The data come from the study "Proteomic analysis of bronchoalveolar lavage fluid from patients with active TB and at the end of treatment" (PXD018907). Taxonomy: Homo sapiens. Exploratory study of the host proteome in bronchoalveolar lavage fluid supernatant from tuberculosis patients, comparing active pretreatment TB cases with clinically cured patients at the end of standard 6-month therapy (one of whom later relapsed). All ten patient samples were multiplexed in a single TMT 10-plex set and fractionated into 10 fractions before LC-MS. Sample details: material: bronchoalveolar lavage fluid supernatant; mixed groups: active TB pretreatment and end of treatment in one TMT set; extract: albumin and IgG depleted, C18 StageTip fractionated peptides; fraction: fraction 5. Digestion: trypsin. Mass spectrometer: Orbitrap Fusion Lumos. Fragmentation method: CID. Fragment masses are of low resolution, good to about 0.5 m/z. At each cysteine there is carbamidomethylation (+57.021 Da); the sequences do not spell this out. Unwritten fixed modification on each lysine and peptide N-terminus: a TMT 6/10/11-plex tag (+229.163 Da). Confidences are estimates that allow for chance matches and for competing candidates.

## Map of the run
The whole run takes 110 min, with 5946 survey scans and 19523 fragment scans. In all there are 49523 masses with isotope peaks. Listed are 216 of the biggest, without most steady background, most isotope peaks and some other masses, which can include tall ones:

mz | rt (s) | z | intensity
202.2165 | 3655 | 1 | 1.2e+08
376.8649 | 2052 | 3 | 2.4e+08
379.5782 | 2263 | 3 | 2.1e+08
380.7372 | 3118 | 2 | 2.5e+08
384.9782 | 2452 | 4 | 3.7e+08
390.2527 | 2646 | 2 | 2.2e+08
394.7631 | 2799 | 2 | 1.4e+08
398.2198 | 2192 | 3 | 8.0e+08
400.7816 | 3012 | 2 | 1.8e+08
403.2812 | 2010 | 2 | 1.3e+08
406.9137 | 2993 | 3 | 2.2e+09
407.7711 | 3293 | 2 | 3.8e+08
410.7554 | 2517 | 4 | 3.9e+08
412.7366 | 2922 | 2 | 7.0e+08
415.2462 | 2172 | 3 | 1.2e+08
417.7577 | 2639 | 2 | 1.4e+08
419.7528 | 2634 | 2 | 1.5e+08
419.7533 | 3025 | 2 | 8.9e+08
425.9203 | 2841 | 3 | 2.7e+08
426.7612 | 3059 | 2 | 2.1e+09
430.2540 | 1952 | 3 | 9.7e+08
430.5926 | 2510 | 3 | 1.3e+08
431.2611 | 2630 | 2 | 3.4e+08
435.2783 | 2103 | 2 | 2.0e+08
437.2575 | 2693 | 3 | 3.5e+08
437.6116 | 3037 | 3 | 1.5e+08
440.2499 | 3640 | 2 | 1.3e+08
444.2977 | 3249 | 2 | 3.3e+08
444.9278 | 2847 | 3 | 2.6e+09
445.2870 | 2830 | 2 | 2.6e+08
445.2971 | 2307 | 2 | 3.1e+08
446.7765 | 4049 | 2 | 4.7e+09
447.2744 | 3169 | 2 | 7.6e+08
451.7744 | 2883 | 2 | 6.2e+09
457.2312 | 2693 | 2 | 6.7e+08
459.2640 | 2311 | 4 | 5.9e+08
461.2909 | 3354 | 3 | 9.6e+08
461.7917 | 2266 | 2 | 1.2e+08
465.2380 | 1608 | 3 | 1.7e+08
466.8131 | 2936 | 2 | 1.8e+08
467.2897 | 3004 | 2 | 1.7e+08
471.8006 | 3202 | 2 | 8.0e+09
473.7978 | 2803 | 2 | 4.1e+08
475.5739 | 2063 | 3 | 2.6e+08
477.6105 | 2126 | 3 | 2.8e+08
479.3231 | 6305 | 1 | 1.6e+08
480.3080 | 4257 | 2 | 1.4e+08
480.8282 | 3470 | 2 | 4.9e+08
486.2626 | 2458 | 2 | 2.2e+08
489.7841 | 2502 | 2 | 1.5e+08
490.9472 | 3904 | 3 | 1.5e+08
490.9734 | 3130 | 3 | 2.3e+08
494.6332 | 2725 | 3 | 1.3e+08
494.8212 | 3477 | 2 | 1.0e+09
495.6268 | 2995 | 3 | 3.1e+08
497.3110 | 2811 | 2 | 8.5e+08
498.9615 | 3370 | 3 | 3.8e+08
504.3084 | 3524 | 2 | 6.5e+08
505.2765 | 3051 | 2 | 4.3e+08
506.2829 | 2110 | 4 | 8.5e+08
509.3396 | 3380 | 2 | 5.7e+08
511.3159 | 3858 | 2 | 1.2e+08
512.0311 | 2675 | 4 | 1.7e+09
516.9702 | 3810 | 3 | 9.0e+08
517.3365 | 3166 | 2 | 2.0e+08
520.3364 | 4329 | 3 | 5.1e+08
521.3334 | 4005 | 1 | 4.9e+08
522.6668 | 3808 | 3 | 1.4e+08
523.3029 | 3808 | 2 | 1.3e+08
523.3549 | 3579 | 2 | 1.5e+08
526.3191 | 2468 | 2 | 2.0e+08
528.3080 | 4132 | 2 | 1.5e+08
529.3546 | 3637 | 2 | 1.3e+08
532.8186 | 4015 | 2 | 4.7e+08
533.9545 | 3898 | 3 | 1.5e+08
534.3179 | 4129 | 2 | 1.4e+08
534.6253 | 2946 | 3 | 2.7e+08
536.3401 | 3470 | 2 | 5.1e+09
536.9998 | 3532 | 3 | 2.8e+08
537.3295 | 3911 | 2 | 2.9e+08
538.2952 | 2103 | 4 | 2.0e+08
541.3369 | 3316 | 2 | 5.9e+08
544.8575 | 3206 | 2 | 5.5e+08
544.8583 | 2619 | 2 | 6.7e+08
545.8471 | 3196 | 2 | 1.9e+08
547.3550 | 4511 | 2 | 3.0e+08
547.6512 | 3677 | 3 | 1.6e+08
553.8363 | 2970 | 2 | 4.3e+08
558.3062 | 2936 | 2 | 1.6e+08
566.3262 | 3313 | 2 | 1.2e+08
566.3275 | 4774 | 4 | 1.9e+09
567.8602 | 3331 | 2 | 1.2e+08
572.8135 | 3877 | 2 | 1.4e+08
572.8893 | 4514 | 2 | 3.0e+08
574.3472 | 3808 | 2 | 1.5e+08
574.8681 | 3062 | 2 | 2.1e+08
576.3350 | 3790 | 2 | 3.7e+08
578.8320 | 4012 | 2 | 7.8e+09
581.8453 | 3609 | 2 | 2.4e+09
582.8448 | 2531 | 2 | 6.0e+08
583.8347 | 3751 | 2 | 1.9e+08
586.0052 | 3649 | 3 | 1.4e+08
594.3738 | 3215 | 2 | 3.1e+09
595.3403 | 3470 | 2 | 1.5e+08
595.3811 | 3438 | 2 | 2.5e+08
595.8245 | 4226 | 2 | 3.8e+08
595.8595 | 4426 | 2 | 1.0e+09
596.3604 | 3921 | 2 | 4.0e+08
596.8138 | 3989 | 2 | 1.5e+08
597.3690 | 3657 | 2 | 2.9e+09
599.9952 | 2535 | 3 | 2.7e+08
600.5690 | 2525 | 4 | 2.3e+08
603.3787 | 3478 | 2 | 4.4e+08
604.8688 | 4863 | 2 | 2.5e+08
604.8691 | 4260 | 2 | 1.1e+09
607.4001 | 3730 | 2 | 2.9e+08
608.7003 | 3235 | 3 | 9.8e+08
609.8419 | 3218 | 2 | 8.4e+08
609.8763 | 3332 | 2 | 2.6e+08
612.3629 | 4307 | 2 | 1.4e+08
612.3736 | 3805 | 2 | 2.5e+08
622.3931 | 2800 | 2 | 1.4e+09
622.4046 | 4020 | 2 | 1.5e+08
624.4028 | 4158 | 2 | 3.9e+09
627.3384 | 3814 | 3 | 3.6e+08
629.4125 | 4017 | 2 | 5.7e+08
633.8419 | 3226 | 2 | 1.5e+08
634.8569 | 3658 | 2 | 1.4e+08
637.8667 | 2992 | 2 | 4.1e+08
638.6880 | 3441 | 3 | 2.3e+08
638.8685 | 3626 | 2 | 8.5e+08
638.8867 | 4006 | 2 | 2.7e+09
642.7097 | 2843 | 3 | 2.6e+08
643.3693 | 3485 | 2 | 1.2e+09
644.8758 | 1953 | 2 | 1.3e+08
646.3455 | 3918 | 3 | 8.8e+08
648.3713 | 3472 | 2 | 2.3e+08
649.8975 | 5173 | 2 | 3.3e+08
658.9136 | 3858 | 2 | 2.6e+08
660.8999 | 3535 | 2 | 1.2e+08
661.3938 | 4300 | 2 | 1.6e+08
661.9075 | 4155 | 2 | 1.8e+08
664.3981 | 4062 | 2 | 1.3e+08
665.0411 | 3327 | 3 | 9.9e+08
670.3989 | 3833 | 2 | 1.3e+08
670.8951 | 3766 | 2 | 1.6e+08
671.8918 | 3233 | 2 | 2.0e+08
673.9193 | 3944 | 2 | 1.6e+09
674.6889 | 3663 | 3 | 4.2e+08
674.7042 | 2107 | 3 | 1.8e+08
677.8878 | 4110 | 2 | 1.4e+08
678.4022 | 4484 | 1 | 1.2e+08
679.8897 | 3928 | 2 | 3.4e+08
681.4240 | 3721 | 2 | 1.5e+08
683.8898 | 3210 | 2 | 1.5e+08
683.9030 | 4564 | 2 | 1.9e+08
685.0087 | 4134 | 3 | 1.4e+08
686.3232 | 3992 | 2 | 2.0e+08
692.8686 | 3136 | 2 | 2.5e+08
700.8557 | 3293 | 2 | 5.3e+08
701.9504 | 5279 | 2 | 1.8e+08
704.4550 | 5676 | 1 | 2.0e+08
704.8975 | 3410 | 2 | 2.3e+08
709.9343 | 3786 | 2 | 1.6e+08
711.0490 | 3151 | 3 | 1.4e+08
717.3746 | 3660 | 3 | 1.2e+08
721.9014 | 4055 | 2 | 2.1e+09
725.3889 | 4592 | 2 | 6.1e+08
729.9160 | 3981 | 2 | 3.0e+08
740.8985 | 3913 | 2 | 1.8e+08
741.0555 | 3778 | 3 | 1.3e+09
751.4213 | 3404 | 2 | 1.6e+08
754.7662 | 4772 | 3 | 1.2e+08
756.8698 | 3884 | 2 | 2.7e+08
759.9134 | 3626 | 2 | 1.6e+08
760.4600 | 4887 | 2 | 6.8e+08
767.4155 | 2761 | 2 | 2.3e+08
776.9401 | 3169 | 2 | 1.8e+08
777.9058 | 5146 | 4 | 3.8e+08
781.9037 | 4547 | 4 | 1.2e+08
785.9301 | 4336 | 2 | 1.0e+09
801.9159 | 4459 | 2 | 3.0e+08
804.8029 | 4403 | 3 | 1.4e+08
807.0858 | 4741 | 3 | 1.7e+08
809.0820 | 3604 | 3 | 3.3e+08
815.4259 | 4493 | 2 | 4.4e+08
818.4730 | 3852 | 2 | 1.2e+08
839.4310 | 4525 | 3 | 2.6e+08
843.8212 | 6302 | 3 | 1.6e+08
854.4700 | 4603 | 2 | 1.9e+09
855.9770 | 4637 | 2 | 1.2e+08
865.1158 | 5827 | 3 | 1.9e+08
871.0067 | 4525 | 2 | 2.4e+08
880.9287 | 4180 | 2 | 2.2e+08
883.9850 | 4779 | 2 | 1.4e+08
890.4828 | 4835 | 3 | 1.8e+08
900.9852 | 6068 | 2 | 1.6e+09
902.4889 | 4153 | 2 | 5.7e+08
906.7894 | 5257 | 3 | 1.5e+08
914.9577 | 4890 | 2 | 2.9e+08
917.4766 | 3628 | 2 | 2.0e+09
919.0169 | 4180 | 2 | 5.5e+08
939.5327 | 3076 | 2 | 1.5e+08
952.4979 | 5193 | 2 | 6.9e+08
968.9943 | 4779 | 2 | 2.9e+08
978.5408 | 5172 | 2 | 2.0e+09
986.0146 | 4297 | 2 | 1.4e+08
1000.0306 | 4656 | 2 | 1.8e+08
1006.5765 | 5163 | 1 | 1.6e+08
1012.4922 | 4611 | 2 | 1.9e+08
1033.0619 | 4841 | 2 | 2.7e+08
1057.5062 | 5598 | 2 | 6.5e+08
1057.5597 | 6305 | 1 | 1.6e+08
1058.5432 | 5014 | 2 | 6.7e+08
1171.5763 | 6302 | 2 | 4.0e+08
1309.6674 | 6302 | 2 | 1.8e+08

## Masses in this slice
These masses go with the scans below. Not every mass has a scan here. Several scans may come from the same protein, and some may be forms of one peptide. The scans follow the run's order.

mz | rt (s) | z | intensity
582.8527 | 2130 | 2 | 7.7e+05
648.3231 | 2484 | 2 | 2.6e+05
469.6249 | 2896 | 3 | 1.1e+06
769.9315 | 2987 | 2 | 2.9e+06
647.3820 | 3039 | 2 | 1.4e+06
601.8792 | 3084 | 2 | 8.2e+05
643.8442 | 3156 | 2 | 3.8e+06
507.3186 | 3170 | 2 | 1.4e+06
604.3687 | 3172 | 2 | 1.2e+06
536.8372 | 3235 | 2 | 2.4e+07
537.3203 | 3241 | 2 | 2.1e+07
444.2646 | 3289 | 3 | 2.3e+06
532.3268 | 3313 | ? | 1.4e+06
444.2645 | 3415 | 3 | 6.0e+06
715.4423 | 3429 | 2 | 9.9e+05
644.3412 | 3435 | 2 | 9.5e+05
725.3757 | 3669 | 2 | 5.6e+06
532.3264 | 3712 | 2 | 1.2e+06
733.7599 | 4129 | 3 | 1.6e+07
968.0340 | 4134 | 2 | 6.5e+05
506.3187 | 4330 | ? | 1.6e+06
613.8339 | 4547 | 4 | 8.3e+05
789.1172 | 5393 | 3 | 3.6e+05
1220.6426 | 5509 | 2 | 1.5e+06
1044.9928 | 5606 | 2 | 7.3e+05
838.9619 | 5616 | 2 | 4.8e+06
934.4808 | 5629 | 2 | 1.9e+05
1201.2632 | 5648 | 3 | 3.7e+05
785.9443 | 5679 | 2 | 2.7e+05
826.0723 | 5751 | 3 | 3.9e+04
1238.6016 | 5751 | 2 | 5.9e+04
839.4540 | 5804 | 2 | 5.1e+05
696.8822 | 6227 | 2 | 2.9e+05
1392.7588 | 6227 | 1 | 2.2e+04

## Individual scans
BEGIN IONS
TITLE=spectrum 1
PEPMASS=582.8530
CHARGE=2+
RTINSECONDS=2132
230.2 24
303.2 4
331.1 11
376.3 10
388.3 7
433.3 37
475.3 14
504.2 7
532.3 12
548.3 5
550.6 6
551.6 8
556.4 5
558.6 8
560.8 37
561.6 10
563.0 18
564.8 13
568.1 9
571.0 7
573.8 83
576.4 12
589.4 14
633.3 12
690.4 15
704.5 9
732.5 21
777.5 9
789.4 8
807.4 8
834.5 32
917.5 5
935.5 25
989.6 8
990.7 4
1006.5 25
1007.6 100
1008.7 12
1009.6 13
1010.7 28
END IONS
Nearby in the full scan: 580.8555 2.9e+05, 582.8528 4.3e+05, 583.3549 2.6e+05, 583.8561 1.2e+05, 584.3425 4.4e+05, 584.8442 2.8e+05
Shortlist:
- TGSTGVGK - secure, 99%
From: Aldehyde dehydrogenase, dimeric NADP-preferring (ALDH3A1, P30838)
Fragment annotation:
* 376.3 = y1
* 433.3 = y2
* 532.3 = y3
* 589.4 = y4
* 690.4 = y5
* 777.5 = y6
* 834.5 = y7
* 331.1 = b1
* 388.3 = b2
* 475.3 = b3
* 576.4 = b4
* 633.3 = b5
* 732.5 = b6
* 789.4 = b7
* 303.2 = a1
* 548.3 = a4
* 573.8 = prec-H2O²⁺

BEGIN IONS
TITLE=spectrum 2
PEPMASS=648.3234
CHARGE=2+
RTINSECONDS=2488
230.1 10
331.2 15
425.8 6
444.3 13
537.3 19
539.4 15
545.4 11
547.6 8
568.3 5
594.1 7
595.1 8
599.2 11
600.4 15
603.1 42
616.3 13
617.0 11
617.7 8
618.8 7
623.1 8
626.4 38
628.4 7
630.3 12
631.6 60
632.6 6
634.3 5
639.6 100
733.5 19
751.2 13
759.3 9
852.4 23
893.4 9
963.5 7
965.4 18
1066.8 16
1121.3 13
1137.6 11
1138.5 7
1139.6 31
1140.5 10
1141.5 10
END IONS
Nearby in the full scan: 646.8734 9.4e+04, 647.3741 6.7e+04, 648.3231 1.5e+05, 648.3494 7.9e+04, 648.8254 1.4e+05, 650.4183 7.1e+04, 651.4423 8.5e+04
Shortlist:
- TITGMCNNR - secure, 99%
From: Myeloperoxidase (MPO, P05164)
Fragment annotation:
* 751.2 = y6
* 852.4 = y7
* 965.4 = y8
* 331.2 = b1
* 444.3 = b2
* 545.4 = b3
* 733.5 = b5
* 893.4 = b6
* 639.6 = prec-H2O²⁺

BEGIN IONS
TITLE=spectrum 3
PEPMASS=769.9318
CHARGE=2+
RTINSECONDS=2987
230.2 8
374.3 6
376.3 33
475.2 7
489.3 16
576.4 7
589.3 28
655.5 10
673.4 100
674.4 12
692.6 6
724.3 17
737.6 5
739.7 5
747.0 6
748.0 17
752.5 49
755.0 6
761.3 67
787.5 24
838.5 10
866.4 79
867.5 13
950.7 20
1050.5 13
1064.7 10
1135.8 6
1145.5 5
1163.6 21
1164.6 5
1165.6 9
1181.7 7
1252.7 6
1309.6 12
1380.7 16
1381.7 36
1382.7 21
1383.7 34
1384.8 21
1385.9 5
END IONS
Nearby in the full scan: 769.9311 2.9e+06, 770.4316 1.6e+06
Shortlist:
- GSTNYNPSLK - secure, 99%
From: Immunoglobulin heavy variable 4-34 (IGHV4-34, P06331) (or a close relative)
Fragment annotation:
* 376.3 = y1
* 489.3 = y2
* 576.4 = y3
* 673.4 = y4
* 787.5 = y5
* 950.7 = y6
* 1064.7 = y7
* 1165.6 = y8
* 1252.7 = y9
* 374.3 = b2
* 475.2 = b3
* 589.3 = b4
* 752.5 = b5
* 866.4 = b6
* 1050.5 = b8
* 1163.6 = b9
* 655.5 = y4-H2O
* 1145.5 = b9-H2O
* 724.3 = a5
* 838.5 = a6
* 761.3 = prec-H2O²⁺
* 674.4 = y4 M+1
* 867.5 = b6 M+1
* 1164.6 = b9 M+1

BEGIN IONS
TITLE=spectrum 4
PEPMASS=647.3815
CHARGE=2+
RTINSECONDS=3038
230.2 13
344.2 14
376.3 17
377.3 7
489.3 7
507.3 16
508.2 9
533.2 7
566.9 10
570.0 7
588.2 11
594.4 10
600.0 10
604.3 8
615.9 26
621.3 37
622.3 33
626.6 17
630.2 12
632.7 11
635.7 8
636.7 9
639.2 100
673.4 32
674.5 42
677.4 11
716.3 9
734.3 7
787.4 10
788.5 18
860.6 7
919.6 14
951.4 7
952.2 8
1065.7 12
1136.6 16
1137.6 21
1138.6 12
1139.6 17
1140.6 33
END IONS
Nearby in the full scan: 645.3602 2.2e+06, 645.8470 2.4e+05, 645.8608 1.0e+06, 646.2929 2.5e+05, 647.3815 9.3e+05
Compared with scan 3, this peptide measures about 245.10 Da lighter. The peaks in common include scan 3's y1 and y4. Moved by the same mass: that scan's b4 to 344.2 (b1 here), b5 to 507.3 (b2 here), b6 to 621.3 (b3 here).
Shortlist:
- NYNPSLK - secure, 98%
From: Immunoglobulin heavy variable 4-34 (IGHV4-34, P06331) (or a close relative)
Fragment annotation:
* 376.3 = y1
* 673.4 = y4
* 344.2 = b1
* 507.3 = b2
* 621.3 = b3
* 604.3 = b3-NH3
* 787.4 = y5 or b5-H2O
* 639.2 = prec-NH3²⁺

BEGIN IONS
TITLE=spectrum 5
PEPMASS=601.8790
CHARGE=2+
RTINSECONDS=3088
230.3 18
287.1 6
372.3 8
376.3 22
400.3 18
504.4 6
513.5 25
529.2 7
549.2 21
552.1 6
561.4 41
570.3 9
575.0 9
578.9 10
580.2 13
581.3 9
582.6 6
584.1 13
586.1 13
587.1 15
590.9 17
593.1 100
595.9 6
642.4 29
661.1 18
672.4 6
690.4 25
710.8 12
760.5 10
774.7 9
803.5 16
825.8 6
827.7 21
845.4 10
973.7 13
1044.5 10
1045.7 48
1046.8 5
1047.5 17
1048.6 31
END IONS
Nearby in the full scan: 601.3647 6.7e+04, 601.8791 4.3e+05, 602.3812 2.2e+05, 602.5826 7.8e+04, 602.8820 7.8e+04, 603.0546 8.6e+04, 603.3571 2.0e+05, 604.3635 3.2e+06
Shortlist:
- GLIEGQK - secure, 99%
From: Aldehyde dehydrogenase, dimeric NADP-preferring (ALDH3A1, P30838)
Fragment annotation:
* 376.3 = y1
* 504.4 = y2
* 561.4 = y3
* 690.4 = y4
* 803.5 = y5
* 287.1 = b1
* 400.3 = b2
* 513.5 = b3
* 642.4 = b4
* 672.4 = y4-H2O
* 372.3 = a2
* 593.1 = prec-H2O²⁺

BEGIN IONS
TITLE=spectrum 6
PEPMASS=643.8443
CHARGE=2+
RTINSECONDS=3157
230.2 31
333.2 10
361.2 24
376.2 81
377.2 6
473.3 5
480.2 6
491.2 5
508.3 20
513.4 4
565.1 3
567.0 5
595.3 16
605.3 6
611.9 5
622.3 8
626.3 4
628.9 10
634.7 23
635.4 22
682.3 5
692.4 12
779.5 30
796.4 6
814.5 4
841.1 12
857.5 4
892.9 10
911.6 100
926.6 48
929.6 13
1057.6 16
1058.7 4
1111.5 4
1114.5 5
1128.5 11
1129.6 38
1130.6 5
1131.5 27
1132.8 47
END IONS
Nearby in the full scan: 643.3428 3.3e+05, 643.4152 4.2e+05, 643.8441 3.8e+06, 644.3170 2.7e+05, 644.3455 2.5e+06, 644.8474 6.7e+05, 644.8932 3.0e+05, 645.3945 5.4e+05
Shortlist:
- MFSSNDK - secure, 99%
From: Aldehyde dehydrogenase, dimeric NADP-preferring (ALDH3A1, P30838)
Fragment annotation:
* 376.2 = y1
* 605.3 = y3
* 692.4 = y4
* 779.5 = y5
* 926.6 = y6
* 361.2 = b1
* 508.3 = b2
* 595.3 = b3
* 682.3 = b4
* 796.4 = b5
* 911.6 = b6
* 473.3 = y2-H2O
* 333.2 = a1
* 480.2 = a2
* 634.7 = prec-H2O²⁺
* 377.2 = y1 M+1

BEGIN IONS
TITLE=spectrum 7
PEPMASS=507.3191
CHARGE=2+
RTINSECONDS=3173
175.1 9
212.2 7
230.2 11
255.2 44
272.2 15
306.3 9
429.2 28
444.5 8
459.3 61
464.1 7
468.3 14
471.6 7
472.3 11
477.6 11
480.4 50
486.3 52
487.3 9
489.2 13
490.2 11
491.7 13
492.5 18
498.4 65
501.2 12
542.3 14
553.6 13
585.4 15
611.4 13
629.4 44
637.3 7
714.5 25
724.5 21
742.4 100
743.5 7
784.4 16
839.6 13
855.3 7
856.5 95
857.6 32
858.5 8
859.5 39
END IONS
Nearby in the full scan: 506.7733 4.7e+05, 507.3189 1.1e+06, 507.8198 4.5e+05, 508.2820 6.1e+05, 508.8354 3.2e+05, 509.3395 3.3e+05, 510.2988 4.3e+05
Shortlist:
- AQISLPR - secure, 98%
From: Myeloperoxidase (MPO, P05164)
Fragment annotation:
* 175.1 = y1
* 272.2 = y2
* 472.3 = y4
* 585.4 = y5
* 429.2 = b2
* 542.3 = b3
* 629.4 = b4
* 742.4 = b5
* 839.6 = b6
* 255.2 = y2-NH3
* 611.4 = b4-H2O
* 724.5 = b5-H2O
* 714.5 = a5
* 498.4 = prec-H2O²⁺
* 743.5 = b5 M+1

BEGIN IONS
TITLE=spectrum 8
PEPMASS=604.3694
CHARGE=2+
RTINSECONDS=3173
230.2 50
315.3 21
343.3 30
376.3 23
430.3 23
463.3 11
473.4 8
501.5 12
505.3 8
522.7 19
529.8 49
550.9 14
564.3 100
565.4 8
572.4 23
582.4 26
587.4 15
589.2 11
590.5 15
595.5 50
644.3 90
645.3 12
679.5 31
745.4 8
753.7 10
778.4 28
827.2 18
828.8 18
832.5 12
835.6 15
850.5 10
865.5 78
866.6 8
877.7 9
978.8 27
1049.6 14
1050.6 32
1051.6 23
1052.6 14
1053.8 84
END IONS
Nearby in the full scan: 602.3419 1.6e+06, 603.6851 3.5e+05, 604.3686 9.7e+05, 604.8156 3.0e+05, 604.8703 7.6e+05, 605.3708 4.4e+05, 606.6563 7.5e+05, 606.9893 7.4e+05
Shortlist:
- ISVDTSK - secure, 99%
From: Immunoglobulin heavy variable 4-34 (IGHV4-34, P06331) (or a close relative)
Fragment annotation:
* 376.3 = y1
* 463.3 = y2
* 564.3 = y3
* 679.5 = y4
* 778.4 = y5
* 865.5 = y6
* 343.3 = b1
* 430.3 = b2
* 644.3 = b4
* 745.4 = b5
* 832.5 = b6
* 315.3 = a1
* 501.5 = a3
* 595.5 = prec-H2O²⁺
* 565.4 = y3 M+1
* 645.3 = b4 M+1
* 866.6 = y6 M+1

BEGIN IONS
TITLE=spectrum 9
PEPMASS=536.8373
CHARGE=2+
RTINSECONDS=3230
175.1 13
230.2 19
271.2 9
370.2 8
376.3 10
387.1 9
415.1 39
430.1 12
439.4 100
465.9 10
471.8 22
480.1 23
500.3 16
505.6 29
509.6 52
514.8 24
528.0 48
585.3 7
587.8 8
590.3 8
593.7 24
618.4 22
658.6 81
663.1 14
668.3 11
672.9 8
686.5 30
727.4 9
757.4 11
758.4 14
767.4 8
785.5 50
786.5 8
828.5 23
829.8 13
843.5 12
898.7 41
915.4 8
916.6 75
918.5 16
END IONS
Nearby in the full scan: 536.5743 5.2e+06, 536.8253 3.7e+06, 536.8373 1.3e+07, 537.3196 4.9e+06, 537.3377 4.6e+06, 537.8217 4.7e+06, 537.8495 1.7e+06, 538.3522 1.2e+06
Shortlist:
- GQLGTVLR - secure, 99%
From: Myeloperoxidase (MPO, P05164)
Fragment annotation:
* 175.1 = y1
* 658.6 = y6
* 415.1 = b2
* 585.3 = b4
* 686.5 = b5
* 785.5 = b6
* 898.7 = b7
* 271.2 = y2-NH3
* 370.2 = y3-NH3
* 668.3 = b5-H2O
* 767.4 = b6-H2O
* 500.3 = a3
* 387.1 = y3 or a2
* 528.0 = prec-H2O²⁺

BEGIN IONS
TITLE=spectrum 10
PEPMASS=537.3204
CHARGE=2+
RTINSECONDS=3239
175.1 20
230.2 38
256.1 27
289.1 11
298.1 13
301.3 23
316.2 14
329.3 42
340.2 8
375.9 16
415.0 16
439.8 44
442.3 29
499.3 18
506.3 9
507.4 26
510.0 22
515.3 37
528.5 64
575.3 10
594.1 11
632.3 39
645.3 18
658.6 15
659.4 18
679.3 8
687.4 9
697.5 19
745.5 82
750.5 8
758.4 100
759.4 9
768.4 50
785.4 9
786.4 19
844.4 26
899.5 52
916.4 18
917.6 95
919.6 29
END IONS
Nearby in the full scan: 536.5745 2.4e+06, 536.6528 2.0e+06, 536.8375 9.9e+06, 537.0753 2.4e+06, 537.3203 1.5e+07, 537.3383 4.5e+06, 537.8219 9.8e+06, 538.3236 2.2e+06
Shortlist:
- VLGPTAMR - secure, 99%
From: Myeloperoxidase (MPO, P05164)
Fragment annotation:
* 175.1 = y1
* 575.3 = y5
* 632.3 = y6
* 745.5 = y7
* 329.3 = b1
* 442.3 = b2
* 499.3 = b3
* 697.5 = b5
* 768.4 = b6
* 899.5 = b7
* 289.1 = y2-NH3
* 679.3 = b5-H2O
* 750.5 = b6-H2O
* 301.3 = a1
* 528.5 = prec-H2O²⁺

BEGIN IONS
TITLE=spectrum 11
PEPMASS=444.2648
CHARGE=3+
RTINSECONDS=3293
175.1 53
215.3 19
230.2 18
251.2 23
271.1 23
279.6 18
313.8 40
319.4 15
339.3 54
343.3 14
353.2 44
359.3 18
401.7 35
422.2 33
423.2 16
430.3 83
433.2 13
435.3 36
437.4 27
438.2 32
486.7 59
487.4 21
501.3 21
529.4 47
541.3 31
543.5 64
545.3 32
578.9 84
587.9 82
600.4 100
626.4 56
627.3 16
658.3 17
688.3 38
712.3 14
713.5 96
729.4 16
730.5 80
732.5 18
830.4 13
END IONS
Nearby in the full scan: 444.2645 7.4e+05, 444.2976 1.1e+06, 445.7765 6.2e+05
Shortlist:
- RN(+0.98)GFPVALAR - probable, 90%
From: Myeloperoxidase (MPO, P05164)
Fragment annotation:
* 175.1 = y1
* 359.3 = y3
* 430.3 = y4
* 529.4 = y5
* 626.4 = y6
* 313.8 = y6²⁺
* 830.4 = y8
* 501.3 = b2
* 251.2 = b2²⁺
* 279.6 = b3²⁺
* 353.2 = b4²⁺
* 401.7 = b5²⁺
* 486.7 = b7²⁺
* 543.5 = b8²⁺
* 578.9 = b9²⁺
* 541.3 = b3-NH3
* 438.2 = prec-H2O³⁺
* 627.3 = y6 M+1

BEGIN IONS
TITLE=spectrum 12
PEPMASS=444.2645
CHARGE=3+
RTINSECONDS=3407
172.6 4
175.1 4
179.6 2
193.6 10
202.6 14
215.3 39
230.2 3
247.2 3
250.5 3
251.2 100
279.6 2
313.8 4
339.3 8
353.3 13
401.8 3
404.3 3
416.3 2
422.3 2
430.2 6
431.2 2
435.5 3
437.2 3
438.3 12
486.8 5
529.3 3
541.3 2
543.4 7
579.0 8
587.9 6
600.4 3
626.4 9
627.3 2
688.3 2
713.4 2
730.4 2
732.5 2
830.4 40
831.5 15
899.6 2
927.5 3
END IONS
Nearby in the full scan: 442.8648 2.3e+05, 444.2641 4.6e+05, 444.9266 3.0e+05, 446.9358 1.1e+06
Same precursor as scan 11, but 2 min later. Shared peaks include that scan's b8²⁺, b9²⁺, y1, y4, y5, y6, y6²⁺ and y8.
Shortlist:
- RN(+0.98)GFPVALAR - secure, 98%
From: Myeloperoxidase (MPO, P05164)
Fragment annotation:
* 175.1 = y1
* 430.2 = y4
* 529.3 = y5
* 626.4 = y6
* 313.8 = y6²⁺
* 830.4 = y8
* 193.6 = b1²⁺
* 251.2 = b2²⁺
* 279.6 = b3²⁺
* 353.3 = b4²⁺
* 401.8 = b5²⁺
* 486.8 = b7²⁺
* 543.4 = b8²⁺
* 579.0 = b9²⁺
* 688.3 = b4-NH3
* 438.3 = prec-H2O³⁺
* 431.2 = y4 M+1
* 627.3 = y6 M+1
* 831.5 = y8 M+1

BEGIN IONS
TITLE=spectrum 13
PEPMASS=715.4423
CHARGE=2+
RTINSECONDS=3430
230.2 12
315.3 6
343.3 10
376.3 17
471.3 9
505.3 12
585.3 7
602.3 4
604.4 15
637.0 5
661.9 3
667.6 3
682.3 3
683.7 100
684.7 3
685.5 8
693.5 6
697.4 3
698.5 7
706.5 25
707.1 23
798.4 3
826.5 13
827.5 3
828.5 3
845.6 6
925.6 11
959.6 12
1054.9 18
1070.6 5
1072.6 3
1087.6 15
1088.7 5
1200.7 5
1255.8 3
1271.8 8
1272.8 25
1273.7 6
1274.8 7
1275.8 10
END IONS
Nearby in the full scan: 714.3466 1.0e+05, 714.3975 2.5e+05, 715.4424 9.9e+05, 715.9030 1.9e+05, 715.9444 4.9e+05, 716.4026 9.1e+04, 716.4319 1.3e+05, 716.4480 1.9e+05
Shortlist:
- IQNQIVEK - secure, 99%
From: Aldehyde dehydrogenase, dimeric NADP-preferring (ALDH3A1, P30838)
Fragment annotation:
* 376.3 = y1
* 505.3 = y2
* 604.4 = y3
* 845.6 = y5
* 959.6 = y6
* 1087.6 = y7
* 343.3 = b1
* 471.3 = b2
* 585.3 = b3
* 826.5 = b5
* 925.6 = b6
* 828.5 = y5-NH3
* 1070.6 = y7-NH3
* 315.3 = a1
* 685.5 = a4
* 798.4 = a5
* 706.5 = prec-H2O²⁺
* 1088.7 = y7 M+1

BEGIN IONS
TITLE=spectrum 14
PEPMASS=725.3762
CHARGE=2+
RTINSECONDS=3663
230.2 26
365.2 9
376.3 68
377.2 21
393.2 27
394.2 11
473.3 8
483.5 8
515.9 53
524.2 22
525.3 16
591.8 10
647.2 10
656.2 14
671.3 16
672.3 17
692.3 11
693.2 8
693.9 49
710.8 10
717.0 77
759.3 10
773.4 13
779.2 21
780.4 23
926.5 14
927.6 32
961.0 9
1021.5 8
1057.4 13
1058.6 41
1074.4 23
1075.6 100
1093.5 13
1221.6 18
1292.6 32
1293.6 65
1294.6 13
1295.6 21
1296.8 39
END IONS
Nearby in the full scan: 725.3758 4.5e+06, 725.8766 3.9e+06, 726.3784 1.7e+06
Relative to scan 6, the neutral mass is about 163.06 Da heavier. Shared peaks include scan 6's y1, y4, y5 and y6. Moved by the same mass: scan 6's b1 to 524.2 (b2 here), b2 to 671.3 (b3 here), b6 to 1074.4 (b7 here).
Shortlist:
- YMFSSNDK - secure, 99%
From: Aldehyde dehydrogenase, dimeric NADP-preferring (ALDH3A1, P30838)
Fragment annotation:
* 376.3 = y1
* 692.3 = y4
* 779.2 = y5
* 926.5 = y6
* 393.2 = b1
* 524.2 = b2
* 671.3 = b3
* 1074.4 = b7
* 473.3 = y2-H2O
* 365.2 = a1
* 1057.4 = b7-NH3 or y7
* 377.2 = y1 M+1

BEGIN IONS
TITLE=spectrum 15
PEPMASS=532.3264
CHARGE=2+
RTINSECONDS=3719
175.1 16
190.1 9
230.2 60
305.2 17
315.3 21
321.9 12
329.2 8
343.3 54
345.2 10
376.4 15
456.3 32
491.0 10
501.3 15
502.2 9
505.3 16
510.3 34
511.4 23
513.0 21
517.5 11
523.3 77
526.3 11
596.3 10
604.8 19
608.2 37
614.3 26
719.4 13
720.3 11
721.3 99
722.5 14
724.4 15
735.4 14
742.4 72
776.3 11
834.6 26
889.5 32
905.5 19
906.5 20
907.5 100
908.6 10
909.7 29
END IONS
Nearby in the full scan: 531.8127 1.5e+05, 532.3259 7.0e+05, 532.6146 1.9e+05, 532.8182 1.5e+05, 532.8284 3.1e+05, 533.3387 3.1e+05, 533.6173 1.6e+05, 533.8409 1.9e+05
Shortlist:
- IIGTQFR - secure, 99%
From: Myeloperoxidase (MPO, P05164)
Fragment annotation:
* 175.1 = y1
* 608.2 = y5
* 721.3 = y6
* 343.3 = b1
* 456.3 = b2
* 614.3 = b4
* 742.4 = b5
* 889.5 = b6
* 596.3 = b4-H2O
* 724.4 = b5-H2O
* 315.3 = a1
* 305.2 = y2-NH3 or y5²⁺
* 523.3 = prec-H2O²⁺
* 722.5 = y6 M+1

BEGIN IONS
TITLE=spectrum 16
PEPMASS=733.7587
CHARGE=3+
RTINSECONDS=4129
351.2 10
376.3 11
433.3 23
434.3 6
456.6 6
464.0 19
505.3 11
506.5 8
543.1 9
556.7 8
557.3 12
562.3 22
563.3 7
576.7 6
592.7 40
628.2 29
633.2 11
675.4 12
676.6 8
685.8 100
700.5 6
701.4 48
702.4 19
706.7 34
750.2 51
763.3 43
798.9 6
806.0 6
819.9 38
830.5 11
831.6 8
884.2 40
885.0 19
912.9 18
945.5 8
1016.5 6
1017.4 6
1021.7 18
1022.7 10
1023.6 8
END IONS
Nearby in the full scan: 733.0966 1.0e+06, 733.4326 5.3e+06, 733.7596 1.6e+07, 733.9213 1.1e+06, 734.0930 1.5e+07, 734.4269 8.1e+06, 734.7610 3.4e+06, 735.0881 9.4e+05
Shortlist:
- KLPEWAADEPVEK - secure, 99%
From: Aldehyde dehydrogenase, dimeric NADP-preferring (ALDH3A1, P30838)
Fragment annotation:
* 376.3 = y1
* 505.3 = y2
* 701.4 = y4
* 830.5 = y5
* 945.5 = y6
* 1016.5 = y7
* 700.5 = b2
* 464.0 = b4²⁺
* 557.3 = b5²⁺
* 592.7 = b6²⁺
* 685.8 = b8²⁺
* 912.9 = b12²⁺
* 351.2 = y4²⁺ or b2²⁺
* 628.2 = b7²⁺ or y9-H2O²⁺
* 750.2 = b9²⁺ or y11²⁺
* 702.4 = y4 M+1
* 831.6 = y5 M+1

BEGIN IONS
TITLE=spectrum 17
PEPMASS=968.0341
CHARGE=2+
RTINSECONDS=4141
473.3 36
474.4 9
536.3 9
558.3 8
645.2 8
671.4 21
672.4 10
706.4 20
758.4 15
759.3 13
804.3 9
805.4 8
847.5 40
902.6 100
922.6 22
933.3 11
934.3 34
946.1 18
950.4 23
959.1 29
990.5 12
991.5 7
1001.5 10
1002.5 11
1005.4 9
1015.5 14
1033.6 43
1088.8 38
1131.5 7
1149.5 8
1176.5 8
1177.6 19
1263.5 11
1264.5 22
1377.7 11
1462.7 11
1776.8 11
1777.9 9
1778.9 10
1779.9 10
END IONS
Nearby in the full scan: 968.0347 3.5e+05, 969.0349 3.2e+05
Shortlist:
- SLQSSDSVPVGLCK - secure, 99%
From: Fetuin-B (FETUB, Q9UGM5)
Fragment annotation:
* 536.3 = y2
* 706.4 = y4
* 902.6 = y6
* 1001.5 = y7
* 1088.8 = y8
* 1377.7 = y11
* 558.3 = b3
* 645.2 = b4
* 847.5 = b6
* 934.3 = b7
* 1033.6 = b8
* 1015.5 = b8-H2O
* 959.1 = prec-H2O²⁺

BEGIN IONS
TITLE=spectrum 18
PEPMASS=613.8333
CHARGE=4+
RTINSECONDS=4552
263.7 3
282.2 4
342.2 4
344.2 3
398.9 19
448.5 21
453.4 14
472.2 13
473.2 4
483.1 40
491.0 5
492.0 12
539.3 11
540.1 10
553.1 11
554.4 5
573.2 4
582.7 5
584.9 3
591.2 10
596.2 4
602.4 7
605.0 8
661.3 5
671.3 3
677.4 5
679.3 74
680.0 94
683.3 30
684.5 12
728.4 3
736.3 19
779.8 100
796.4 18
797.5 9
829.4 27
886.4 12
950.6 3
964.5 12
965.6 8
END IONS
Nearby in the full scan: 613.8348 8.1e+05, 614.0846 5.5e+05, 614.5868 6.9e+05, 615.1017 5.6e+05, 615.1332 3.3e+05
Shortlist:
- NPLEIVSIPDNHGHIDPSLR - secure, 99%
From: Retinoic acid receptor responder protein 1 (RARRES1, P49788)
Fragment annotation:
* 472.2 = y4
* 573.2 = y10²⁺
* 679.3 = y12²⁺
* 453.4 = y12³⁺
* 736.3 = y13²⁺
* 491.0 = y13³⁺
* 829.4 = y15²⁺
* 553.1 = y15³⁺
* 344.2 = b1
* 554.4 = b3
* 683.3 = b4
* 796.4 = b5
* 398.9 = b5²⁺
* 492.0 = b7²⁺
* 964.5 = b7-H2O
* 779.8 = y14²⁺ or b12²⁺
* 473.2 = y4 M+1
* 797.5 = b5 M+1

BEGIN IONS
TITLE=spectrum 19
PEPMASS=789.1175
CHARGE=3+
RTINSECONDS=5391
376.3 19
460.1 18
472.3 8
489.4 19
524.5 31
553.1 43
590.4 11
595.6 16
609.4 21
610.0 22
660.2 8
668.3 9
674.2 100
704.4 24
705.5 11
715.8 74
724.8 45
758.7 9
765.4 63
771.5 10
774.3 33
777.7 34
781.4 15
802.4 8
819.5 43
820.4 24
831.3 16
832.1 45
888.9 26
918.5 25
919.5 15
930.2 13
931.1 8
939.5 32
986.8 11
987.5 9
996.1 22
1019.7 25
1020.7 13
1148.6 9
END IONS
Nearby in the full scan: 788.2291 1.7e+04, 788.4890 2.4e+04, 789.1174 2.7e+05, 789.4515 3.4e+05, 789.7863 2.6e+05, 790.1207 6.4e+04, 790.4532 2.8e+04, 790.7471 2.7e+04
Shortlist:
- LEPVLHEGLETVDNTLK - secure, 99%
From: BPI fold-containing family A member 2 (BPIFA2, Q96DR5)
Fragment annotation:
* 376.3 = y1
* 489.4 = y2
* 590.4 = y3
* 704.4 = y4
* 819.5 = y5
* 1019.7 = y7
* 1148.6 = y8
* 660.2 = y10²⁺
* 472.3 = b2
* 668.3 = b4
* 781.4 = b5
* 524.5 = b7²⁺
* 553.1 = b8²⁺
* 609.4 = b9²⁺
* 674.2 = b10²⁺
* 774.3 = b12²⁺
* 831.3 = b13²⁺
* 888.9 = b14²⁺
* 939.5 = b15²⁺
* 802.4 = y5-NH3
* 930.2 = b15-H2O²⁺
* 460.1 = b6²⁺ or y6²⁺
* 724.8 = y11²⁺ or b11²⁺
* 918.5 = y6 or b6
* 705.5 = y4 M+1
* 820.4 = y5 M+1
* 1020.7 = y7 M+1

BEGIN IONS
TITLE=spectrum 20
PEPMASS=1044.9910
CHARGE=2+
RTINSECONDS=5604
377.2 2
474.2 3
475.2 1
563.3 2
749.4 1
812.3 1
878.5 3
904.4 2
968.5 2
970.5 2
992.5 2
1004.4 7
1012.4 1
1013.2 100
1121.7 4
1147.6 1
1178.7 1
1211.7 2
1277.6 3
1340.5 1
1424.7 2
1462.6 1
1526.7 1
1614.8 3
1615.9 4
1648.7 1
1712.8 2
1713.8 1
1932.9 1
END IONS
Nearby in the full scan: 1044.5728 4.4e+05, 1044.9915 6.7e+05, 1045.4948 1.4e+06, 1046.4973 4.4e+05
Shortlist:
- FWWENEGVFSM(+15.99)QQR - probable, 90%
From: Myeloperoxidase (MPO, P05164)
Fragment annotation:
* 812.3 = y6
* 377.2 = b1
* 563.3 = b2
* 749.4 = b3
* 878.5 = b4
* 992.5 = b5
* 1121.7 = b6
* 1277.6 = b8
* 1424.7 = b9

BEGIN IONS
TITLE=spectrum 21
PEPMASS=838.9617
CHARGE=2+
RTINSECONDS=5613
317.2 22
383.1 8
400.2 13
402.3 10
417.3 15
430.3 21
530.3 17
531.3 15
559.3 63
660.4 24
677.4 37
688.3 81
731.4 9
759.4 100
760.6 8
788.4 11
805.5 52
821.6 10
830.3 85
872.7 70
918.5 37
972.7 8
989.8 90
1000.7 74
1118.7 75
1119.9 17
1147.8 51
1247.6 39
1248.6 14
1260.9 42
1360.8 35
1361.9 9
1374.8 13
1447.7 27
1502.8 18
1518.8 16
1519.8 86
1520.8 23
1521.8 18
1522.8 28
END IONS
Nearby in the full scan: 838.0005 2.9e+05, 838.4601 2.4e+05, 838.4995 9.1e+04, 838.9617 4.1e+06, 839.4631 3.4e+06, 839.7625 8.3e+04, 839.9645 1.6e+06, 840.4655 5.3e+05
Shortlist:
- SLEEAIQFINQR - secure, 99%
From: Aldehyde dehydrogenase, dimeric NADP-preferring (ALDH3A1, P30838)
Fragment annotation:
* 417.3 = y3
* 530.3 = y4
* 677.4 = y5
* 805.5 = y6
* 918.5 = y7
* 989.8 = y8
* 1118.7 = y9
* 1247.6 = y10
* 1360.8 = y11
* 317.2 = b1
* 430.3 = b2
* 559.3 = b3
* 688.3 = b4
* 759.4 = b5
* 872.7 = b6
* 1000.7 = b7
* 1374.8 = b10
* 1502.8 = b11
* 400.2 = y3-NH3
* 788.4 = y6-NH3
* 402.3 = a2
* 731.4 = a5
* 660.4 = a4 or y5-NH3
* 972.7 = a7 or y8-NH3
* 830.3 = prec-H2O²⁺
* 760.6 = b5 M+1
* 1119.9 = y9 M+1
* 1248.6 = y10 M+1
* 1361.9 = y11 M+1

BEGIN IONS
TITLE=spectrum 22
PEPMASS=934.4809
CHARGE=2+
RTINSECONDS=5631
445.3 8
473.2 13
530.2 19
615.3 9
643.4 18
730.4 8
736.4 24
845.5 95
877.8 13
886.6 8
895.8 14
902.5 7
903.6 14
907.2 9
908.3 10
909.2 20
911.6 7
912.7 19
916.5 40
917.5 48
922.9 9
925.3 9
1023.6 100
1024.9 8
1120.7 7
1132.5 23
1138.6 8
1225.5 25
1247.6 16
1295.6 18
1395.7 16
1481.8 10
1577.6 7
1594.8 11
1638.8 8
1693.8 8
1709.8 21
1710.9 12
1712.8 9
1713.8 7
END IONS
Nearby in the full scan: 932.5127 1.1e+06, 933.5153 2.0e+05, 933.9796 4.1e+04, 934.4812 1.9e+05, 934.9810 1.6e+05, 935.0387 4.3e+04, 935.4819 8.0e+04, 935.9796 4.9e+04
Shortlist:
- GWGISDGTEYWIVR - secure, 99%
From: Cathepsin Z (CTSZ, Q9UBR2)
Fragment annotation:
* 736.4 = y5
* 1023.6 = y8
* 1138.6 = y9
* 1225.5 = y10
* 1395.7 = y12
* 473.2 = b2
* 530.2 = b3
* 643.4 = b4
* 730.4 = b5
* 845.5 = b6
* 902.5 = b7
* 1132.5 = b9
* 1295.6 = b10
* 1481.8 = b11
* 1594.8 = b12
* 1693.8 = b13
* 1120.7 = y9-H2O
* 445.3 = a2
* 615.3 = a4
* 925.3 = prec-H2O²⁺

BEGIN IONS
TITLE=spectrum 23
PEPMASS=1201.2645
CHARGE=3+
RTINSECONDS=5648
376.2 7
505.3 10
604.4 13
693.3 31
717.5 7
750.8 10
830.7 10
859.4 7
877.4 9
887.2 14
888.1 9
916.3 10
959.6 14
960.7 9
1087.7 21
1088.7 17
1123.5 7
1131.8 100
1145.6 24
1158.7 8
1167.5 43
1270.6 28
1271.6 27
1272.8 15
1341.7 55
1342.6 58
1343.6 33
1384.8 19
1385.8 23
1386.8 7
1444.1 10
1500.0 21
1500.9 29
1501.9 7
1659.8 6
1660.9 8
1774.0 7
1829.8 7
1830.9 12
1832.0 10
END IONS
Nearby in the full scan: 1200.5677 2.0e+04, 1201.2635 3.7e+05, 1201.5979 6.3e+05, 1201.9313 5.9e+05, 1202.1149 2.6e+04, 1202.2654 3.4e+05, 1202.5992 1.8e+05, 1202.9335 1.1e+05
Relative to scan 13, the neutral mass is about 2171.90 Da heavier. Recurring here: scan 13's y1, y2, y3, y6 and y7.
Shortlist:
- FM(+15.99)NSGQTCVAPDYILCDPSIQNQIVEK - probable, 90%
From: Aldehyde dehydrogenase, dimeric NADP-preferring (ALDH3A1, P30838)
Fragment annotation:
* 376.2 = y1
* 505.3 = y2
* 604.4 = y3
* 717.5 = y4
* 959.6 = y6
* 1087.7 = y7
* 1384.8 = y10
* 693.3 = y10²⁺
* 1659.8 = y12
* 830.7 = y12²⁺
* 887.2 = y13²⁺
* 1270.6 = b9
* 1341.7 = b10
* 1829.8 = b14
* 1500.0 = y11 or b24²⁺
* 960.7 = y6 M+1
* 1088.7 = y7 M+1
* 1271.6 = b9 M+1
* 1342.6 = b10 M+1

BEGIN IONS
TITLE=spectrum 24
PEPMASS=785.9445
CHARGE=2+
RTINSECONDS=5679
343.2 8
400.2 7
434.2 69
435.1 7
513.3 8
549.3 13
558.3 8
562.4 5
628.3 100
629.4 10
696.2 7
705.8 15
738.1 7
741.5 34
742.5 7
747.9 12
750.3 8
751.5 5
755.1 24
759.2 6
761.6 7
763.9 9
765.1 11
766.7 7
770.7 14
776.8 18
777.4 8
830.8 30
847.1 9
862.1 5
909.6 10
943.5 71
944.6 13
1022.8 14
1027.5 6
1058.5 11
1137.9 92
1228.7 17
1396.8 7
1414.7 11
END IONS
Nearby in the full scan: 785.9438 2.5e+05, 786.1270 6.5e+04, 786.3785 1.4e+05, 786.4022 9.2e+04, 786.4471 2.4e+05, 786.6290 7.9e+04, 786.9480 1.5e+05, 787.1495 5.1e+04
Shortlist:
- IGLDLPALN(+0.98)MQR - secure, 98%
From: Myeloperoxidase (MPO, P05164)
Fragment annotation:
* 434.2 = y3
* 549.3 = y4
* 943.5 = y8
* 1058.5 = y9
* 1228.7 = y11
* 343.2 = b1
* 400.2 = b2
* 513.3 = b3
* 628.3 = b4
* 741.5 = b5
* 909.6 = b7
* 1022.8 = b8
* 1137.9 = b9
* 1396.8 = b11
* 776.8 = prec-H2O²⁺
* 435.1 = y3 M+1
* 629.4 = b4 M+1
* 742.5 = b5 M+1
* 944.6 = y8 M+1

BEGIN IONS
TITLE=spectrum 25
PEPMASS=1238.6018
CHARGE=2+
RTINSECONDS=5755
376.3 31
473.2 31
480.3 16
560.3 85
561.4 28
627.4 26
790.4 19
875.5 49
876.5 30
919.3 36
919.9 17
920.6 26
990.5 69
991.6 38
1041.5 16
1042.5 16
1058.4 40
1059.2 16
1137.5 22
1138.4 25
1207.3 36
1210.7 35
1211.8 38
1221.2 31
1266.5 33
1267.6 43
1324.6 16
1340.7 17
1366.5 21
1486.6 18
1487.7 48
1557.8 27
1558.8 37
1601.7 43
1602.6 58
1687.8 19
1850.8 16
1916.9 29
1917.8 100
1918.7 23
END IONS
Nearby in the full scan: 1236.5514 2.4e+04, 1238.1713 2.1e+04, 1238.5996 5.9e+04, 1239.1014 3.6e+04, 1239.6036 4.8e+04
Shortlist:
- SYFYEAFEGYDSIDSPK - secure, 99%
From: 26S proteasome non-ATPase regulatory subunit 11 (PSMD11, O00231)
Fragment annotation:
* 376.3 = y1
* 473.2 = y2
* 560.3 = y3
* 875.5 = y6
* 1210.7 = y9
* 1557.8 = y12
* 480.3 = b2
* 627.4 = b3
* 790.4 = b4
* 919.3 = b5
* 1137.5 = b7
* 1266.5 = b8
* 1601.7 = b11
* 1916.9 = b14
* 990.5 = y7 or b6
* 1486.6 = b10 or y11
* 561.4 = y3 M+1
* 876.5 = y6 M+1

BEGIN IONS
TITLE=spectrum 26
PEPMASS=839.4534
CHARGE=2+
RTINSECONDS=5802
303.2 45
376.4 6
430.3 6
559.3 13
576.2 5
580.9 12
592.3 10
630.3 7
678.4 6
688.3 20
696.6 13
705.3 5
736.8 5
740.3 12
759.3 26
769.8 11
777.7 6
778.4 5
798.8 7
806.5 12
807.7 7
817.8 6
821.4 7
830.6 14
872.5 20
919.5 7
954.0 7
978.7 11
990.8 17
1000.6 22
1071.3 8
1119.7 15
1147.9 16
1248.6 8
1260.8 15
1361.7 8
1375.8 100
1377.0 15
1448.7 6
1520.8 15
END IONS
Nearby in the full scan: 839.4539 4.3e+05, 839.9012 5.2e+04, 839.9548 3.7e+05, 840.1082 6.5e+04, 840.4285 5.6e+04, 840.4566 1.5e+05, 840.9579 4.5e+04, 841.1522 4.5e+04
Relative to scan 21, the neutral mass is about 0.98 Da heavier. Shared peaks include scan 21's b2, b3, b4, b5, b6 and b7.
Shortlist:
- SLEEAIQFIN(+0.98)QR - secure, 99%
From: Aldehyde dehydrogenase, dimeric NADP-preferring (ALDH3A1, P30838)
Fragment annotation:
* 303.2 = y2
* 678.4 = y5
* 806.5 = y6
* 919.5 = y7
* 990.8 = y8
* 1119.7 = y9
* 1248.6 = y10
* 1361.7 = y11
* 430.3 = b2
* 559.3 = b3
* 688.3 = b4
* 759.3 = b5
* 872.5 = b6
* 1000.6 = b7
* 1147.9 = b8
* 1260.8 = b9
* 1375.8 = b10
* 830.6 = prec-H2O²⁺
* 1377.0 = b10 M+1

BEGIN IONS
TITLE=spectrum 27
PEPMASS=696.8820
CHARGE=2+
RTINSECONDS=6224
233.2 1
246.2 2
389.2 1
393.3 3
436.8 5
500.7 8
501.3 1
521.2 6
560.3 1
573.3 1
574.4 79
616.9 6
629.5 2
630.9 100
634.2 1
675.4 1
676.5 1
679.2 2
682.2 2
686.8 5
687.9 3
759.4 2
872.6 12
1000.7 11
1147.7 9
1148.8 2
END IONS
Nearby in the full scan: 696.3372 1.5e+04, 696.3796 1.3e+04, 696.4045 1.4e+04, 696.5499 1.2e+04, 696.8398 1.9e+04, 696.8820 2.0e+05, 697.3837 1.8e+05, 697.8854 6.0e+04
Relative to scan 21, the neutral mass is about 284.16 Da lighter. Shared peaks include scan 21's b5, b6 and b7. Shifted by that mass: scan 21's y4 to 246.2 (y2 here), y5 to 393.3 (y3 here), y6 to 521.2 (y4 here).
Shortlist:
- SLEEAIQFIN - secure, 99%
From: Aldehyde dehydrogenase, dimeric NADP-preferring (ALDH3A1, P30838)
Fragment annotation:
* 246.2 = y2
* 393.3 = y3
* 521.2 = y4
* 759.4 = b5
* 872.6 = b6
* 1000.7 = b7
* 1147.7 = b8
* 1148.8 = b8 M+1

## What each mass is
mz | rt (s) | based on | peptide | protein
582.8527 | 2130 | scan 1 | TGSTGVGK | ALDH3A1
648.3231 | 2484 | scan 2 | TITGMCNNR | MPO
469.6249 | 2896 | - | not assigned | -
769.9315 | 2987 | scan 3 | GSTNYNPSLK | IGHV4-34 (or a close relative)
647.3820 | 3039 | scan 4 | NYNPSLK | IGHV4-34 (or a close relative)
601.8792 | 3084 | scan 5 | GLIEGQK | ALDH3A1
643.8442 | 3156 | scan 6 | MFSSNDK | ALDH3A1
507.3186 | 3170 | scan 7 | AQISLPR | MPO
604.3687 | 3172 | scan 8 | ISVDTSK | IGHV4-34 (or a close relative)
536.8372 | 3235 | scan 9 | GQLGTVLR | MPO
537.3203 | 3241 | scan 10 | VLGPTAMR | MPO
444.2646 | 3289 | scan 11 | RN(+0.98)GFPVALAR | MPO
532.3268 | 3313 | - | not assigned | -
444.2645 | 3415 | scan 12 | RN(+0.98)GFPVALAR | MPO
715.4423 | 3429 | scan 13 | IQNQIVEK | ALDH3A1
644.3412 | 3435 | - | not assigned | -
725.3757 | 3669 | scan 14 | YMFSSNDK | ALDH3A1
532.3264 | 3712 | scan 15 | IIGTQFR | MPO
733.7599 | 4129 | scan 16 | KLPEWAADEPVEK | ALDH3A1
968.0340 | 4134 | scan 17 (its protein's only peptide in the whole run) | SLQSSDSVPVGLCK | FETUB (rests on one peptide)
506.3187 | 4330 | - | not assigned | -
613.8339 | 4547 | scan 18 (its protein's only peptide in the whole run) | NPLEIVSIPDNHGHIDPSLR | RARRES1 (rests on one peptide)
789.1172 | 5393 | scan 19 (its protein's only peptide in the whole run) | LEPVLHEGLETVDNTLK | BPIFA2 (rests on one peptide)
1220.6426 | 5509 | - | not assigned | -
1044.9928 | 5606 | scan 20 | FWWENEGVFSM(+15.99)QQR | MPO
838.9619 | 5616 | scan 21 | SLEEAIQFINQR | ALDH3A1
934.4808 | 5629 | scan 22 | GWGISDGTEYWIVR | CTSZ
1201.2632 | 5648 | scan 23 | FM(+15.99)NSGQTCVAPDYILCDPSIQNQIVEK | ALDH3A1
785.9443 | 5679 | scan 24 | IGLDLPALN(+0.98)MQR | MPO
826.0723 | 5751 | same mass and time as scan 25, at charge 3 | SYFYEAFEGYDSIDSPK | PSMD11
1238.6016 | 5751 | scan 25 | SYFYEAFEGYDSIDSPK | PSMD11
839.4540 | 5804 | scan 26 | SLEEAIQFIN(+0.98)QR | ALDH3A1
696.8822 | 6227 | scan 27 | SLEEAIQFIN | ALDH3A1
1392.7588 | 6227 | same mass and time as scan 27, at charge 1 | SLEEAIQFIN | ALDH3A1

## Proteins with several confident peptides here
- Scans 1, 5, 6, 13, 14, 16, 21, 23, 26 and 27: 9 peptides of Aldehyde dehydrogenase, dimeric NADP-preferring (ALDH3A1, P30838). These scans cover residues 77-89, 187-194, 237-263, 296-302, 347-358 and 365-372 of its 453 residues.
- Scans 2, 7, 9, 10, 11, 12, 15, 20 and 24: 8 peptides of Myeloperoxidase (MPO, P05164). These scans cover residues 175-183, 219-228, 466-473, 579-590, 615-622, 664-670, 678-691 and 695-701 of its 745 residues.
- Scans 3, 4 and 8: 3 peptides of Immunoglobulin heavy variable 4-34 (IGHV4-34, P06331). These scans cover residues 81-90 and 95-101 of its 123 residues. Each could also come from a close relative.